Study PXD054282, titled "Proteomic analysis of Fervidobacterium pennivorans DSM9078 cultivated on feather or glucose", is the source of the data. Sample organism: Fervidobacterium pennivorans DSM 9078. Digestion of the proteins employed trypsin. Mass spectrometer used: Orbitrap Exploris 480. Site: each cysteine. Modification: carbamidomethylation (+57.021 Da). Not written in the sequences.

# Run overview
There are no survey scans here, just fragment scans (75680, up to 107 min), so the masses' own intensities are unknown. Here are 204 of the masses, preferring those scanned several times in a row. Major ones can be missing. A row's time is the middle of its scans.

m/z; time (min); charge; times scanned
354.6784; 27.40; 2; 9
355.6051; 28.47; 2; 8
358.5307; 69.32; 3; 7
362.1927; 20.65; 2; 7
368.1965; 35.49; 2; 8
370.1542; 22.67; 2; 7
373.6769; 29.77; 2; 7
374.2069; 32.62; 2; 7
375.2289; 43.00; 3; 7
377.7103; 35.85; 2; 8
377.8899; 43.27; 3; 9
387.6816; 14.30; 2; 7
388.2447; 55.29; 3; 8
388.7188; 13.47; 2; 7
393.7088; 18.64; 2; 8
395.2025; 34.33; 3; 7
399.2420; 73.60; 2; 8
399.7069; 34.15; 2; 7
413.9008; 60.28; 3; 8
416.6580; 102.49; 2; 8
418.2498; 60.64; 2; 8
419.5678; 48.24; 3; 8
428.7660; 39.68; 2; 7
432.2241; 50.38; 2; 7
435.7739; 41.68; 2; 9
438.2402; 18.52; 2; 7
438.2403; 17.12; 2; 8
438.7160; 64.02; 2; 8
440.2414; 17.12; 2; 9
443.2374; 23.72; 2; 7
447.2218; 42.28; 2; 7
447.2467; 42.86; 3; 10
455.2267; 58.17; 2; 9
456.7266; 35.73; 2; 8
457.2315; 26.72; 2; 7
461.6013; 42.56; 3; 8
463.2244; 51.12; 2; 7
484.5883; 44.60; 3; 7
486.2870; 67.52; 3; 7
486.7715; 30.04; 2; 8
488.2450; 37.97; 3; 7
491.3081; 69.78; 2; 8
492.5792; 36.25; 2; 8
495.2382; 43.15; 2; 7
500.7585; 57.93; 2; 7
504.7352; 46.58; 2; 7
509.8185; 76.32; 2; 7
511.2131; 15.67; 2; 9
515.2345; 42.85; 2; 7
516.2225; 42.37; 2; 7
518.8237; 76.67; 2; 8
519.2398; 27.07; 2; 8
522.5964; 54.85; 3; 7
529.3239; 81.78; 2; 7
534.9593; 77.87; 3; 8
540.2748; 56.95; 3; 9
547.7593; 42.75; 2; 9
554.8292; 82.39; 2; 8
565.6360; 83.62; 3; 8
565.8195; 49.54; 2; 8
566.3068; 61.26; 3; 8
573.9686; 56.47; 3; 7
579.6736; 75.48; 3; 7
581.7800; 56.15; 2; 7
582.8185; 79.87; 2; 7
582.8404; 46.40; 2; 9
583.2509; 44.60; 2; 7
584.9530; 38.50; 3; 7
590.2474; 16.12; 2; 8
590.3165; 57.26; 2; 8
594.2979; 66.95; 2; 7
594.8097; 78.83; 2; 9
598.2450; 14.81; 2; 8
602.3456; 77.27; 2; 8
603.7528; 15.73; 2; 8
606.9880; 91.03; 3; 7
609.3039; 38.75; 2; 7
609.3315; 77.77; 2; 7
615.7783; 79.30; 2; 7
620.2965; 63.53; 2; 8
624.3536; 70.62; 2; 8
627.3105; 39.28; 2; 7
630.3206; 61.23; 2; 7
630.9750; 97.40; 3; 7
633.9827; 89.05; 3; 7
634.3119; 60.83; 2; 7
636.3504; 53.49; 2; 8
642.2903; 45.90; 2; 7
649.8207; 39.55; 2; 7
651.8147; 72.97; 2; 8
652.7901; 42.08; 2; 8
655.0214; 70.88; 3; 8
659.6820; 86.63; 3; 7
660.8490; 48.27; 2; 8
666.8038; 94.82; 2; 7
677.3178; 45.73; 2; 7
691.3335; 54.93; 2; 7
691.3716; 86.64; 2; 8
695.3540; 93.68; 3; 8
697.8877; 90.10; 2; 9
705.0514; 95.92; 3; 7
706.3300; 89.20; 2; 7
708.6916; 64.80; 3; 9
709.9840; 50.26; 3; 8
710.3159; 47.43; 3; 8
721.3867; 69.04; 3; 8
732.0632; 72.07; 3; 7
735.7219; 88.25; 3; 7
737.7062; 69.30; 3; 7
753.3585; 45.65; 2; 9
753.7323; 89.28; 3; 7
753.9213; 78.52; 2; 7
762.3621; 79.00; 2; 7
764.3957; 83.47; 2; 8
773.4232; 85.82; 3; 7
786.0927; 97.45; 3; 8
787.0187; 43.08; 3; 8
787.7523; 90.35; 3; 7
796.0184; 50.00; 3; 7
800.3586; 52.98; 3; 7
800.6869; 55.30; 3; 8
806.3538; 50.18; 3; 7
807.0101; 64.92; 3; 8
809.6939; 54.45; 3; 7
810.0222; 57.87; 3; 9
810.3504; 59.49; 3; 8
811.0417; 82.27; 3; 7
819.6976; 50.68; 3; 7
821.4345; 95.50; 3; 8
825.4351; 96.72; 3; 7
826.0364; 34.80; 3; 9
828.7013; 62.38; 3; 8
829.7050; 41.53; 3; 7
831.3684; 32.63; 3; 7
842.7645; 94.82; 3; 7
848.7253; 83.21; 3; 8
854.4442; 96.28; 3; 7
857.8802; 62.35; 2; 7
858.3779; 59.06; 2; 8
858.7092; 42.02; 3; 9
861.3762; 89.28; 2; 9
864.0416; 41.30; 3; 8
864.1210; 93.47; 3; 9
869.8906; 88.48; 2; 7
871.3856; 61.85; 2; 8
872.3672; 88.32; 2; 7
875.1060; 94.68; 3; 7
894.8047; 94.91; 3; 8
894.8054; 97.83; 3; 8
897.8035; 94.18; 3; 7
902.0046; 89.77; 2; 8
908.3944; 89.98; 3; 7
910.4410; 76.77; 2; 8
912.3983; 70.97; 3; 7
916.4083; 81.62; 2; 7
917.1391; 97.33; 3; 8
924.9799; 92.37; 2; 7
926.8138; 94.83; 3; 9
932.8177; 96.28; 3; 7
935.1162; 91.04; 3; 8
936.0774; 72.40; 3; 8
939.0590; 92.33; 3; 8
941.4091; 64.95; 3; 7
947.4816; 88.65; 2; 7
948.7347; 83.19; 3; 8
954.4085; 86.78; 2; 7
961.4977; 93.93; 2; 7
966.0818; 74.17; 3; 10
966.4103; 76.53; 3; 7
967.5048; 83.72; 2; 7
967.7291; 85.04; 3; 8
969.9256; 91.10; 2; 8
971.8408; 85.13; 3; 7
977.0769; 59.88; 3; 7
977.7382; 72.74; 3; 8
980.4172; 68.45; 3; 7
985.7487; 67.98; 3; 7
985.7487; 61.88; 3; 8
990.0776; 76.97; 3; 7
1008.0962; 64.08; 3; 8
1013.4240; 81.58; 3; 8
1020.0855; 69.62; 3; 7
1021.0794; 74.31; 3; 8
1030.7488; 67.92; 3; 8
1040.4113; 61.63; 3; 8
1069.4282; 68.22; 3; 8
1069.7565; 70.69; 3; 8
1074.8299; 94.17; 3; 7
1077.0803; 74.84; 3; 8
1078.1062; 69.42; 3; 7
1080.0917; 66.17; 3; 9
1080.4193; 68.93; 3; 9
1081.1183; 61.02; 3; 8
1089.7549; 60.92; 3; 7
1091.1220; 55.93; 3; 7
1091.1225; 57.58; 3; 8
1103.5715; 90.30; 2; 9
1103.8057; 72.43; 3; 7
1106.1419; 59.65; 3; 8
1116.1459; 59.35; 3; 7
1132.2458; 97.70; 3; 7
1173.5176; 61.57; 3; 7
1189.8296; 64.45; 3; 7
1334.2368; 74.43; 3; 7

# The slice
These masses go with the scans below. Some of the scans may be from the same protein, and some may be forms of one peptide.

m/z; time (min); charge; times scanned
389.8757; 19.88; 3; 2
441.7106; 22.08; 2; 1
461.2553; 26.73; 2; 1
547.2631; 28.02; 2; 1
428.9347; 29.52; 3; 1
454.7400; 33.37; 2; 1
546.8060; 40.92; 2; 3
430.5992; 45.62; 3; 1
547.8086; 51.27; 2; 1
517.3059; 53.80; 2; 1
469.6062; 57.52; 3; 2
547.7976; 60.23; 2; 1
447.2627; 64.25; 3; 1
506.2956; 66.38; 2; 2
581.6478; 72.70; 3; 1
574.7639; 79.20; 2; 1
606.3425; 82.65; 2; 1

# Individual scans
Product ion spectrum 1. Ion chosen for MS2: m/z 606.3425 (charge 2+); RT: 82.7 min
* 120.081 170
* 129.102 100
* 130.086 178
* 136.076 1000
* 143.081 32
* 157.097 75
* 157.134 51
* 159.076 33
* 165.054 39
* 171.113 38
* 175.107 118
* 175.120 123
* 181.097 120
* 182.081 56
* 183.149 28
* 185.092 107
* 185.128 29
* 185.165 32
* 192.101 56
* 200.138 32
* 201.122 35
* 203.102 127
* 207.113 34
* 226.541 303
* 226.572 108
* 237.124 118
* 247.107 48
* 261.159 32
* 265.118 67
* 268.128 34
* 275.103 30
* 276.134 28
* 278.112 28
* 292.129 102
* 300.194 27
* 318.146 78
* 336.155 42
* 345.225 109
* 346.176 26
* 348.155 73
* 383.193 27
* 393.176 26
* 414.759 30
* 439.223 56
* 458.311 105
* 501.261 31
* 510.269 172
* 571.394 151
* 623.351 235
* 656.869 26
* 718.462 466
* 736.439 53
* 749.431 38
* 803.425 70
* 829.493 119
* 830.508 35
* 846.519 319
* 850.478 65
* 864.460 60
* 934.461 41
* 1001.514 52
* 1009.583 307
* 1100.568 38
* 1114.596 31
Best match: TTYQFLLGIR, probability 99%
Protein: Nucleoside-diphosphate sugar epimerase (Ferpe_0076, H9U9P5)
Assignments:
imm F: 120.081
imm Y: 136.076
internal LG: 171.113
a2: 175.107
y1: 175.120
b2-H2O: 185.092
b2: 203.102
internal TY-CO: 237.124
internal TY-H2O: 247.107
internal FL: 261.159
internal TY: 265.118
internal QF: 276.134
internal YQ: 292.129
y3: 345.225
b3-H2O: 348.155
internal TYQ: 393.176
y4: 458.311
y5: 571.394
y6: 718.462
y7-NH3: 829.493
y7: 846.519
y8: 1009.583

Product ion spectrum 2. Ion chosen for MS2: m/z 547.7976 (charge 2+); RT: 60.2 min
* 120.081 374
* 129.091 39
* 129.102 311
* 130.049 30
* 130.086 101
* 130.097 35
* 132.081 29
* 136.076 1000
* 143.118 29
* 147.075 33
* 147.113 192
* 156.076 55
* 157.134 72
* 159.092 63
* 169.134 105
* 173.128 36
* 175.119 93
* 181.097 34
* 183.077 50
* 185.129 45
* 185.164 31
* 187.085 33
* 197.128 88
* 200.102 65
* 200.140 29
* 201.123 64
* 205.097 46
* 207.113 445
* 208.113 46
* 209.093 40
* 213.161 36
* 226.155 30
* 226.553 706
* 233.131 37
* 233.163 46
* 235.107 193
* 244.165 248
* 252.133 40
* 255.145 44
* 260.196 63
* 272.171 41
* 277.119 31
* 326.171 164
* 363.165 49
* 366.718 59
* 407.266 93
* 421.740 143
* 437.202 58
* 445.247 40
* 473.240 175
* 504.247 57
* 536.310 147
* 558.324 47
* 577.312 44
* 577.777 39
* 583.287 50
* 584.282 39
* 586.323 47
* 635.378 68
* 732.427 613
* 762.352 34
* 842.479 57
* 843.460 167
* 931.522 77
Best match: YAQPVEFLK, probability 99%
Protein: Nucleoside-diphosphate sugar epimerase (Ferpe_0076, H9U9P5)
Assignments:
imm F: 120.081
y1-H2O: 129.102
y1-NH3: 130.086
imm Y: 136.076
y1: 147.113
internal PV-CO: 169.134
internal PV: 197.128
internal AQ: 200.102
a2: 207.113
b2: 235.107
y2: 260.196
internal EF: 277.119
internal PVE: 326.171
b3: 363.165
y6^2+: 366.718
y3: 407.266
y7-H2O^2+: 421.740
internal PVEF: 473.240
y4: 536.310
internal PVEFL: 586.323
y5: 635.378
y6: 732.427
y7-H2O: 842.479
y7-NH3: 843.460
y8: 931.522

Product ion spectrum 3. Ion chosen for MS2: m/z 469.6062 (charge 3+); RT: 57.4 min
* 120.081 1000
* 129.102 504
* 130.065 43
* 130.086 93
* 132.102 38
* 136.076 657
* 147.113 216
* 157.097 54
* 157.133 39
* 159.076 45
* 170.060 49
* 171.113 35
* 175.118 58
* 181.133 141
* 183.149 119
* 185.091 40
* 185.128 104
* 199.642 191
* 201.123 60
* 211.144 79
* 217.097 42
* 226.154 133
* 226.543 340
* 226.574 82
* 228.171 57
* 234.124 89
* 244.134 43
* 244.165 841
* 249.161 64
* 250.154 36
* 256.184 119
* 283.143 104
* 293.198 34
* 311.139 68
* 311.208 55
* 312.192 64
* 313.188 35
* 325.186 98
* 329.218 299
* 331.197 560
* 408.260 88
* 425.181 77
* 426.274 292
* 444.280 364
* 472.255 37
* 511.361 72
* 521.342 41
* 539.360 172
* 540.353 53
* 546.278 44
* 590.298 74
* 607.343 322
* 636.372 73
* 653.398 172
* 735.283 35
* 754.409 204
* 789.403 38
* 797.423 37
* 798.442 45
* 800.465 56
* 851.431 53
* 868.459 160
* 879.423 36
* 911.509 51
Best match: KVTPINFYISPK, probability 99%
Protein: Uncharacterized protein (Ferpe_1542, H9UDL6)
Assignments:
imm F: 120.081
y1-H2O: 129.102
y1-NH3: 130.086
imm Y: 136.076
y1: 147.113
y3-H2O^2+: 157.097
internal SP: 185.091
internal VT: 201.123
b2-NH3: 211.144
y2-H2O: 226.154
b2: 228.171
y2: 244.165
internal FY-CO: 283.143
internal FY: 311.139
b3-H2O: 311.208
b3-NH3: 312.192
y3-H2O: 313.188
internal PIN: 325.186
b3: 329.218
y3: 331.197
b4-H2O: 408.260
internal NFY: 425.181
b4: 426.274
y4: 444.280
internal PINF: 472.255
a5: 511.361
b5-H2O: 521.342
b5: 539.360
y5: 607.343
b6-NH3: 636.372
b6: 653.398
y6: 754.409
b7: 800.465
y7-NH3: 851.431
y7: 868.459

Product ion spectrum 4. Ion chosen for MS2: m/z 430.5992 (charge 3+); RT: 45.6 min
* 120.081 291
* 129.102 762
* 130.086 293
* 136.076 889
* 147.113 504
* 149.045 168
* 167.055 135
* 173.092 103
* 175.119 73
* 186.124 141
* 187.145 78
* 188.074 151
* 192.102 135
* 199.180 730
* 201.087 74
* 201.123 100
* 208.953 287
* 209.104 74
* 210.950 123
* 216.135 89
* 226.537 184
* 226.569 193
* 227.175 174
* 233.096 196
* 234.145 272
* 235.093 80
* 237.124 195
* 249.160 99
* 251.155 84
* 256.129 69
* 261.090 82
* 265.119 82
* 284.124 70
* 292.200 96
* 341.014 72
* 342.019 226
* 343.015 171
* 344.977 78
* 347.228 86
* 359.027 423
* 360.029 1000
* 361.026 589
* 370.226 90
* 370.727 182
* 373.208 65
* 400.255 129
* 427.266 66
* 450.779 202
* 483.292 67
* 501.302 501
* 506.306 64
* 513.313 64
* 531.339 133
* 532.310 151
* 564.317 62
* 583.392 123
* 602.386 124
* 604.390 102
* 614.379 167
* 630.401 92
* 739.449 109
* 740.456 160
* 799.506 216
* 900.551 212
Best match: LIYTGKLPGTVK, probability 99%
Protein: Uncharacterized protein (Ferpe_1542, H9UDL6)
Assignments:
y1-H2O: 129.102
y1-NH3: 130.086
imm Y: 136.076
y1: 147.113
a2: 199.180
b2: 227.175
y5^2+: 251.155
internal PGT: 256.129
y3: 347.228
y8^2+: 400.255
y9^2+: 450.779
y5-H2O: 483.292
y5: 501.302
y10^2+: 532.310
y8: 799.506
y9: 900.551

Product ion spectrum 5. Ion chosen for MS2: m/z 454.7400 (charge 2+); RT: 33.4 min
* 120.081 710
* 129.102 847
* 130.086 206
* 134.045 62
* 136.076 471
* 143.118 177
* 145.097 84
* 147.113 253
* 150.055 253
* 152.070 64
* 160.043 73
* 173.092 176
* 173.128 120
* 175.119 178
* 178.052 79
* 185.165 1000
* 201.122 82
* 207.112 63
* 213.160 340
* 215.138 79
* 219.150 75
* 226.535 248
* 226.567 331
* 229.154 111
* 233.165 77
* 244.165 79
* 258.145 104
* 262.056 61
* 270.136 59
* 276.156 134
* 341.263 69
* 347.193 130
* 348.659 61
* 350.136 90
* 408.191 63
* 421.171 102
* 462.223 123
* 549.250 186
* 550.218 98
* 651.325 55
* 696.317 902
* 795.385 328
Best match: IVFSDAEK, probability 99%
Protein: Dephospho-CoA kinase (coaE, H9UDI6)
Assignments:
imm F: 120.081
y1-H2O: 129.102
y1-NH3: 130.086
y1: 147.113
a2: 185.165
b2: 213.160
y2-H2O: 258.145
y2: 276.156
y3: 347.193
y6^2+: 348.659
internal FSD: 350.136
internal FSDA: 421.171
y4: 462.223
y5: 549.250
y6: 696.317
y7: 795.385

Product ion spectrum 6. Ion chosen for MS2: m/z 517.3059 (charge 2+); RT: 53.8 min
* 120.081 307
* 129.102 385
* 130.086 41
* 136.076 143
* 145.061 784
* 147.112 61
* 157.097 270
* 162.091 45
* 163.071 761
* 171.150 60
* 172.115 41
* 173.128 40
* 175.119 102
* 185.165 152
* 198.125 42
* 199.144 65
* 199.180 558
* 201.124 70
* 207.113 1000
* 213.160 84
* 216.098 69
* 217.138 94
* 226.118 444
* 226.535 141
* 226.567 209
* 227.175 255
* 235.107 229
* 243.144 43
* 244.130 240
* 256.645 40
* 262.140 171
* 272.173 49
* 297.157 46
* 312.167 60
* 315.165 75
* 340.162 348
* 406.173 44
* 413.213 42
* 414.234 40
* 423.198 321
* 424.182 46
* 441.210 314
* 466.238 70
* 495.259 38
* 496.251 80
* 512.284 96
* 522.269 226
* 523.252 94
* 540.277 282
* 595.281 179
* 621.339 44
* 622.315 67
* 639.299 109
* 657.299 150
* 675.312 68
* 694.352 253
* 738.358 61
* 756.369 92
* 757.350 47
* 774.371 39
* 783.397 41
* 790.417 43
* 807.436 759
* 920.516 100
Best match: IILVEQYR, probability 99%
Protein: NTP pyrophosphohydrolase (Ferpe_1031, H9UC96)
Assignments:
imm Y: 136.076
y1: 175.119
a2: 199.180
b2: 227.175
y3: 466.238
y4: 595.281
y5: 694.352
y6: 807.436
y7: 920.516

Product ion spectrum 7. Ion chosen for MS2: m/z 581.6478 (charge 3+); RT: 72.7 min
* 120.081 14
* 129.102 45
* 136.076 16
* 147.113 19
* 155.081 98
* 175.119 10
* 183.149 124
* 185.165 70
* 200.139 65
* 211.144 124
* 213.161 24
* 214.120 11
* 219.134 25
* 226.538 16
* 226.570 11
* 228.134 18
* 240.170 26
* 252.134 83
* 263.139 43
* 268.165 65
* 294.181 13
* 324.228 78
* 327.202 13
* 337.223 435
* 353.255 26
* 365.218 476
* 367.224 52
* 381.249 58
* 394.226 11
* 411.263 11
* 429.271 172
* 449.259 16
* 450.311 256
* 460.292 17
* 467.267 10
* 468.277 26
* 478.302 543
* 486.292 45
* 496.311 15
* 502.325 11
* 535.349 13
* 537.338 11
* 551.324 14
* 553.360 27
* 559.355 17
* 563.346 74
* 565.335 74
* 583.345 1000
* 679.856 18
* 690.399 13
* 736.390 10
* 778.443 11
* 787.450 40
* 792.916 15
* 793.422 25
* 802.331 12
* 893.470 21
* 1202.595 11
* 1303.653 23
Best match: LVNITDYDAHVLLEK, probability 90%
Protein: 4-diphosphocytidyl-2-C-methyl-D-erythritol kinase (ispE, H9UES8)
Assignments:
y1-H2O: 129.102
imm Y: 136.076
y1: 147.113
a2: 185.165
b2: 213.161
b3: 327.202
y4: 502.325
y10: 1202.595
y11: 1303.653

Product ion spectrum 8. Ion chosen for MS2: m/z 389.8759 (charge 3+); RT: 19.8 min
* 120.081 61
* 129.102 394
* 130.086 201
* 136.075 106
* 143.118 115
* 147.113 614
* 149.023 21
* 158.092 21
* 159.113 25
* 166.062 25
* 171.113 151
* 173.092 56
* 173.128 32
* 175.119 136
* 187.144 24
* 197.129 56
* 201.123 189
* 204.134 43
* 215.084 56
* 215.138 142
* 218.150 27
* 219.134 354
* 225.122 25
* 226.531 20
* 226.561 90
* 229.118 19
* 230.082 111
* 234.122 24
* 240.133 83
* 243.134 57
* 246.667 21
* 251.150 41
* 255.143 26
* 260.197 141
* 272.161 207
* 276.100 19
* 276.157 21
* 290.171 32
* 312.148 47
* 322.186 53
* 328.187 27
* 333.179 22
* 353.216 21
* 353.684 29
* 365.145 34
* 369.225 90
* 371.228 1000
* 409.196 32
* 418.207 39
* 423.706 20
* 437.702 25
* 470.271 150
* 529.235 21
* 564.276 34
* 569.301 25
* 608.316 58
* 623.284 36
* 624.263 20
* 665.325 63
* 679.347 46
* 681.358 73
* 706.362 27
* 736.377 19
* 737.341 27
Best match: DRHVDLVDAK, probability 65%
Protein: Tail specific protease domain-containing protein (Ferpe_0576, H9UB15), if the peptide is right
Assignments:
y1-H2O: 129.102
y1-NH3: 130.086
y1: 147.113
y2-NH3: 201.123
y2: 218.150
b5^2+: 312.148
internal VDL: 328.187
y3: 333.179
b3: 409.196
b5: 623.284
b6: 736.377

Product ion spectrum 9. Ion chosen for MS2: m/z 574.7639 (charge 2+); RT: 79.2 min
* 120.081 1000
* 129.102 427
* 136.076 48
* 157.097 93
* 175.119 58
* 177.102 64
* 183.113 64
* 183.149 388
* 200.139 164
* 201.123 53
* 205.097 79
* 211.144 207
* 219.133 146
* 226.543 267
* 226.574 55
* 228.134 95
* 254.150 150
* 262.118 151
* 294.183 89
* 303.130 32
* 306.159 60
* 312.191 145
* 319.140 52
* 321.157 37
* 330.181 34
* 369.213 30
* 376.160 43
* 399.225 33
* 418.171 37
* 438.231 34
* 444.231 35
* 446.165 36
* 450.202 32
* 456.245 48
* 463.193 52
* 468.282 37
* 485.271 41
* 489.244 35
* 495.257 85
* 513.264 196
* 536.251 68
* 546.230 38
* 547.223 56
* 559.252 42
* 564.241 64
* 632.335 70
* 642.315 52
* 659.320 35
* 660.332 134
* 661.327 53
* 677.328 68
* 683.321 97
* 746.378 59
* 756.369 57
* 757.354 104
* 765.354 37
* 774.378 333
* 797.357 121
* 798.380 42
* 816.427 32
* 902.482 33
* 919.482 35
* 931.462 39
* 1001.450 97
Best match: FGFNFTEMR, probability 99%
Protein: Nucleoside-diphosphate sugar epimerase (Ferpe_0076, H9U9P5)
Assignments:
imm F: 120.081
y1: 175.119
a2: 177.102
b2: 205.097
y2: 306.159
internal GFN: 319.140
y3-NH3: 418.171
y4: 536.251
y5: 683.321
y6: 797.357
y8: 1001.450

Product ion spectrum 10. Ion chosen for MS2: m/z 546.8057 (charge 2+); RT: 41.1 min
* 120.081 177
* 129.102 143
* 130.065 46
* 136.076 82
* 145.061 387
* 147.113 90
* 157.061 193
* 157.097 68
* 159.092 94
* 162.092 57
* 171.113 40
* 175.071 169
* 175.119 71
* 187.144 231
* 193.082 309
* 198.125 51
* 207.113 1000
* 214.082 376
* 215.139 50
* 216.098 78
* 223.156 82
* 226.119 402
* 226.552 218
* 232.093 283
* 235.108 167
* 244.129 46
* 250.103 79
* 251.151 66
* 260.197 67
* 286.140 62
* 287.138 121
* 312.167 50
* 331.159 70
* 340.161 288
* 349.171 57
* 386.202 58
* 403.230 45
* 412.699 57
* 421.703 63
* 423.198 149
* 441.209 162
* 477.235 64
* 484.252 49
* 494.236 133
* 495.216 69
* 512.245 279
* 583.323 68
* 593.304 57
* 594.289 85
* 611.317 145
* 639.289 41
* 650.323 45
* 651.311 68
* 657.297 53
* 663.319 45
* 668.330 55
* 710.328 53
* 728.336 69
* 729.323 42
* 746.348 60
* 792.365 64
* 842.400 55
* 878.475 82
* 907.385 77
Best match: unassigned

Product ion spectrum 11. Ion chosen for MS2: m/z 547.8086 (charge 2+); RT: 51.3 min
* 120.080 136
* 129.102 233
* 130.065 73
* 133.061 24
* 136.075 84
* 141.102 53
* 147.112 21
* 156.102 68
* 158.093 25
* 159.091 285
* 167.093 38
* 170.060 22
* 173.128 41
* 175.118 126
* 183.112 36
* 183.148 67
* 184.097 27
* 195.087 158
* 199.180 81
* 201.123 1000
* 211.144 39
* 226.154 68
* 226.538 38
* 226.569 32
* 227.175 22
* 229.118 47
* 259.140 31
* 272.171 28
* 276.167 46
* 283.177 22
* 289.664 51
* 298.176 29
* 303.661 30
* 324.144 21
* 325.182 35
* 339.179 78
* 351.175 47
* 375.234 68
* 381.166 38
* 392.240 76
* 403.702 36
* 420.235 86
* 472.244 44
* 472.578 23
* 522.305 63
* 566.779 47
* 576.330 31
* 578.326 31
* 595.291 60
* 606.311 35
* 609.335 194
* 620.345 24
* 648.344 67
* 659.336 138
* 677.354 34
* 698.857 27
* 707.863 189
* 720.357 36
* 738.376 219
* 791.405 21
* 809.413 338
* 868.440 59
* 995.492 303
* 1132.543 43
Best match: LIYELTNTK, probability 90%
Protein: Tail specific protease domain-containing protein (Ferpe_0576, H9UB15)
Assignments:
y1-H2O: 129.102
imm Y: 136.075
y1: 147.112
a2: 199.180
b2: 227.175
y5: 576.330
y7: 868.440
Likely co-fragmented peptide: DIPKGHWAESFVTR, 3+, precursor 548.28. Ions: y1 175.118, b2 229.118, y2 276.167, y3 375.234, y4 522.305, y5 609.335, b6 648.344, y6 738.376, y7 809.413, y8 995.492

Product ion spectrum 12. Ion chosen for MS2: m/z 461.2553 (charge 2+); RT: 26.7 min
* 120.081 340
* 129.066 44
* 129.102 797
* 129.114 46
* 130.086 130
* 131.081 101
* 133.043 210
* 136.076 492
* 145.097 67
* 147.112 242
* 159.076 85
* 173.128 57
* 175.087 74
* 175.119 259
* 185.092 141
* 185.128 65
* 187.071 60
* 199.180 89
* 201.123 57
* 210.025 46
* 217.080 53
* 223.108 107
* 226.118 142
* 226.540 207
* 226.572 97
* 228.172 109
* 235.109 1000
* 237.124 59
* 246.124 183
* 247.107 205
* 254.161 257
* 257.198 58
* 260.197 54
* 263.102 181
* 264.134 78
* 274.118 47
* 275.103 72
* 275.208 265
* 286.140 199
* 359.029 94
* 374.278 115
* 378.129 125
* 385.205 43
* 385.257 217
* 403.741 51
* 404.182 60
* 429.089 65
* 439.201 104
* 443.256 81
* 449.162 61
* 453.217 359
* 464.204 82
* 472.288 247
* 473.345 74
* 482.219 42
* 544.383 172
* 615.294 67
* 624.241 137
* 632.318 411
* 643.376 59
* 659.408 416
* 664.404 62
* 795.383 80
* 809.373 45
Best match: DFDAVVKK, probability 99%
Protein: NTP pyrophosphohydrolase (Ferpe_1031, H9UC96)
Assignments:
imm F: 120.081
y1-H2O: 129.102
y1-NH3: 130.086
y1: 147.112
a2: 235.109
y2-H2O: 257.198
b2: 263.102
y2: 275.208
internal DAV: 286.140
y3: 374.278
b3: 378.129
internal DAVV: 385.205
y7^2+: 403.741
b4: 449.162
y4: 473.345
y5: 544.383
y6: 659.408

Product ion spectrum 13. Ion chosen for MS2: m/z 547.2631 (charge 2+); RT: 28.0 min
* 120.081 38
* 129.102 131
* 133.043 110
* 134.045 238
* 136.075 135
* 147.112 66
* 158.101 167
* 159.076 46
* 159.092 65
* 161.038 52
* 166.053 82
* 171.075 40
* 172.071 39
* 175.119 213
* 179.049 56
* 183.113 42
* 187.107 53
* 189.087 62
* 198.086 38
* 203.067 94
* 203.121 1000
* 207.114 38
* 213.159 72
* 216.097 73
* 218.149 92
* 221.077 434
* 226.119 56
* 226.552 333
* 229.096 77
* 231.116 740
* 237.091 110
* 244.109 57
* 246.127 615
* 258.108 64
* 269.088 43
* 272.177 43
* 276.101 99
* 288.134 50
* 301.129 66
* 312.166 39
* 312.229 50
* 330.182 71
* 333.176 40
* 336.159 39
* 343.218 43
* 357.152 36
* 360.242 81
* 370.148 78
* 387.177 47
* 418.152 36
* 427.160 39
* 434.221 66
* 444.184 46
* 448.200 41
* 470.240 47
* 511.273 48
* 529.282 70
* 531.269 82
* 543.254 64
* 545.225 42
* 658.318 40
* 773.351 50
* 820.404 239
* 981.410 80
Best match: CISGEITDAK, probability 99%
Protein: NTP pyrophosphohydrolase (Ferpe_1031, H9UC96)
Assignments:
y1-H2O: 129.102
a1: 133.043
y1: 147.112
y2: 218.149
a2: 246.127
y3: 333.176
y4: 434.221
y8: 820.404

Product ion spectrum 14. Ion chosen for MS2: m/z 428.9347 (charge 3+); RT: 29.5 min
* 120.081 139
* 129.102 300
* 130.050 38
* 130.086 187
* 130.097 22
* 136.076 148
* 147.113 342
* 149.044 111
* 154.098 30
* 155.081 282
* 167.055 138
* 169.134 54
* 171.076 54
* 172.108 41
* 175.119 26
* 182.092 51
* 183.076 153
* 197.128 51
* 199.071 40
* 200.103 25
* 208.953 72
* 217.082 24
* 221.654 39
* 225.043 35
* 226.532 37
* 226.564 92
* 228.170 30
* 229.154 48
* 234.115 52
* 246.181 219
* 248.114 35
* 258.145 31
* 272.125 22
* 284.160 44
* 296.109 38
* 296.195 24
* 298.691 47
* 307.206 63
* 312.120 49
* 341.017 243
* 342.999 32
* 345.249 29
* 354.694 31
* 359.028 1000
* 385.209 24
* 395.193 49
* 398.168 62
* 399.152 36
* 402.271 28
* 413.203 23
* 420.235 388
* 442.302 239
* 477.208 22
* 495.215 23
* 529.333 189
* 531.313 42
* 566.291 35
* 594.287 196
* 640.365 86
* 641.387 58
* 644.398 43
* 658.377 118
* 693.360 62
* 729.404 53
Best match: KGKDIVIEAAIK, probability 90%
Protein: Dephospho-CoA kinase (coaE, H9UDI6)
Assignments:
y1-H2O: 129.102
y1-NH3: 130.086
y1: 147.113
y4: 402.271
y5: 531.313
y6: 644.398

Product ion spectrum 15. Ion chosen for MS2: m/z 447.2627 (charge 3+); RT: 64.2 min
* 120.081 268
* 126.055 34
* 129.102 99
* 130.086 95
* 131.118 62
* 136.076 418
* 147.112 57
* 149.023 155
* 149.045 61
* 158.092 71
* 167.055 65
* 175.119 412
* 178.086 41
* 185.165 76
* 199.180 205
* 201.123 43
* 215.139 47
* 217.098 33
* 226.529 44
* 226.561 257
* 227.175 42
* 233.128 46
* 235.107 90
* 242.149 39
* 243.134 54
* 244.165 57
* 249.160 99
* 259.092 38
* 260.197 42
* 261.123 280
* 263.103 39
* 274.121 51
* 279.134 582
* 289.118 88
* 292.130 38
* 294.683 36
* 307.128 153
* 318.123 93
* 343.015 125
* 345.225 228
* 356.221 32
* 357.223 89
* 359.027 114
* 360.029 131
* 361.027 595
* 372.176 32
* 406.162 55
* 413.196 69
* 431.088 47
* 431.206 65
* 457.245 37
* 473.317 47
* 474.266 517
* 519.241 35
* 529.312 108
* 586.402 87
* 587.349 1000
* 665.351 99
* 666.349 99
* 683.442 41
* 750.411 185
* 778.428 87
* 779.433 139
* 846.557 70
Against scan 1, this peptide measures about 128.10 Da heavier. Shifted by that mass: that scan's y3 to 473.317 (y4 here), y4 to 586.402 (y5 here), y6 to 846.557 (y7 here).
Best match: TTYQFLLGIRK, probability 50%
Protein: Nucleoside-diphosphate sugar epimerase (Ferpe_0076, H9U9P5), if the peptide is right
Assignments:
imm F: 120.081
y1-H2O: 129.102
y1-NH3: 130.086
imm Y: 136.076
y1: 147.112
y4: 473.317
y5: 586.402
y7: 846.557

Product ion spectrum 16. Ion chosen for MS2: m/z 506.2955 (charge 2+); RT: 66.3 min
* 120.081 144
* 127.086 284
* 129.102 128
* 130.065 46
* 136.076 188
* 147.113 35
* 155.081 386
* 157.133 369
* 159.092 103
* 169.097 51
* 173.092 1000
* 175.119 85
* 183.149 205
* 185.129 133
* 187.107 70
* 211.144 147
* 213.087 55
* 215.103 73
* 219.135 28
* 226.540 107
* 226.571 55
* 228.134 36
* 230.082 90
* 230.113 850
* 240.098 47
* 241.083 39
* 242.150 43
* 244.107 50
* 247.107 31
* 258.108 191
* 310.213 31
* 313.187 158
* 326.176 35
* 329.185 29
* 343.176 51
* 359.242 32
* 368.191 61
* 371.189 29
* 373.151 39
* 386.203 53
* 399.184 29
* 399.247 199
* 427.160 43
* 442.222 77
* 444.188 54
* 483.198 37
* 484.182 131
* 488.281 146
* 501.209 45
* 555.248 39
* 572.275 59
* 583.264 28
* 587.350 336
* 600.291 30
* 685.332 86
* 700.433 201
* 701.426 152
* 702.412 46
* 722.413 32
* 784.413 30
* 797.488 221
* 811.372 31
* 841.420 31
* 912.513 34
Best match: unknown

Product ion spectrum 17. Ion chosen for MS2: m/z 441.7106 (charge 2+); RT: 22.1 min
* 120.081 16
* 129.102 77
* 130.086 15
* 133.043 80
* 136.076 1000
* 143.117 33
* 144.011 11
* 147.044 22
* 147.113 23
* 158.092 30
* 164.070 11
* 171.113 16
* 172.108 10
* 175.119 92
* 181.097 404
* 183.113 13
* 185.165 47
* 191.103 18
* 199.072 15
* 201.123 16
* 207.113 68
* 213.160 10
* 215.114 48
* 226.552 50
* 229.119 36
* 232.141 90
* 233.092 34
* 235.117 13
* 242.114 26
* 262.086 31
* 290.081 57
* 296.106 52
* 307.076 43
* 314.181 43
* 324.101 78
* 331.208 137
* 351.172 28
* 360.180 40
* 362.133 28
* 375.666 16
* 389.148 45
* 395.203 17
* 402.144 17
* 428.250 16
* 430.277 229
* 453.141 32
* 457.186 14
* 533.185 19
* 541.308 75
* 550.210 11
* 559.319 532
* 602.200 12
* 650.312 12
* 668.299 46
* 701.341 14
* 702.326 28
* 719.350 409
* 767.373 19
Best match: YCEVVGR, probability 99%
Protein: Uncharacterized protein (Ferpe_1542, H9UDL6)
Assignments:
imm C(cam): 133.043
imm Y: 136.076
y1-NH3: 158.092
y1: 175.119
internal EV-CO: 201.123
y2-NH3: 215.114
internal EV: 229.119
y2: 232.141
internal CE-CO: 262.086
internal CE: 290.081
a2: 296.106
y3-NH3: 314.181
b2: 324.101
y3: 331.208
y6-H2O^2+: 351.172
y6^2+: 360.180
internal CEV: 389.148
y4: 430.277
b3: 453.141
y5-H2O: 541.308
y5: 559.319
y6-H2O: 701.341
y6-NH3: 702.326
y6: 719.350

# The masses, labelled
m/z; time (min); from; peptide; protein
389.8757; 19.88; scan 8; DRHVDLVDAK (uncertain); Tail specific protease domain-containing protein (H9UB15), if the peptide is right
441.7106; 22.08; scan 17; YCEVVGR; Uncharacterized protein (H9UDL6)
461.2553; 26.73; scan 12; DFDAVVKK; NTP pyrophosphohydrolase (H9UC96)
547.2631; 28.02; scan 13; CISGEITDAK; NTP pyrophosphohydrolase (H9UC96)
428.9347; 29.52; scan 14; KGKDIVIEAAIK; coaE
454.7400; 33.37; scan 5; IVFSDAEK; coaE
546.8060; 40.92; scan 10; unlabelled; -
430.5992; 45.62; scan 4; LIYTGKLPGTVK; Uncharacterized protein (H9UDL6)
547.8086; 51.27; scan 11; LIYELTNTK; Tail specific protease domain-containing protein (H9UB15)
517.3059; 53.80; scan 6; IILVEQYR; NTP pyrophosphohydrolase (H9UC96)
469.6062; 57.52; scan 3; KVTPINFYISPK; Uncharacterized protein (H9UDL6)
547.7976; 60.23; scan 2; YAQPVEFLK; Nucleoside-diphosphate sugar epimerase (H9U9P5)
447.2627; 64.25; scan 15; TTYQFLLGIRK (uncertain); Nucleoside-diphosphate sugar epimerase (H9U9P5), if the peptide is right
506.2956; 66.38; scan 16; unlabelled; -
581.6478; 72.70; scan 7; LVNITDYDAHVLLEK; ispE
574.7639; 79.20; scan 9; FGFNFTEMR; Nucleoside-diphosphate sugar epimerase (H9U9P5)
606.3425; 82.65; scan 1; TTYQFLLGIR; Nucleoside-diphosphate sugar epimerase (H9U9P5)

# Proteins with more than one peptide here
- Scans 1, 2 and 9: 3 peptides of Nucleoside-diphosphate sugar epimerase (Ferpe_0076, H9U9P5). These scans cover residues 54-62, 91-99 and 144-153 of its 623 residues. Scan 15 may belong here too.
- Scans 3, 4 and 17: 3 peptides of Uncharacterized protein (Ferpe_1542, H9UDL6). These scans cover residues 108-126 and 248-259 of its 282 residues.
- Scans 5 and 14: 2 peptides of Dephospho-CoA kinase (coaE, H9UDI6). These scans cover residues 60-67 and 91-102 of its 179 residues.
- Scans 6, 12 and 13: 3 peptides of NTP pyrophosphohydrolase (Ferpe_1031, H9UC96). These scans cover residues 53-60 and 145-162 of its 178 residues.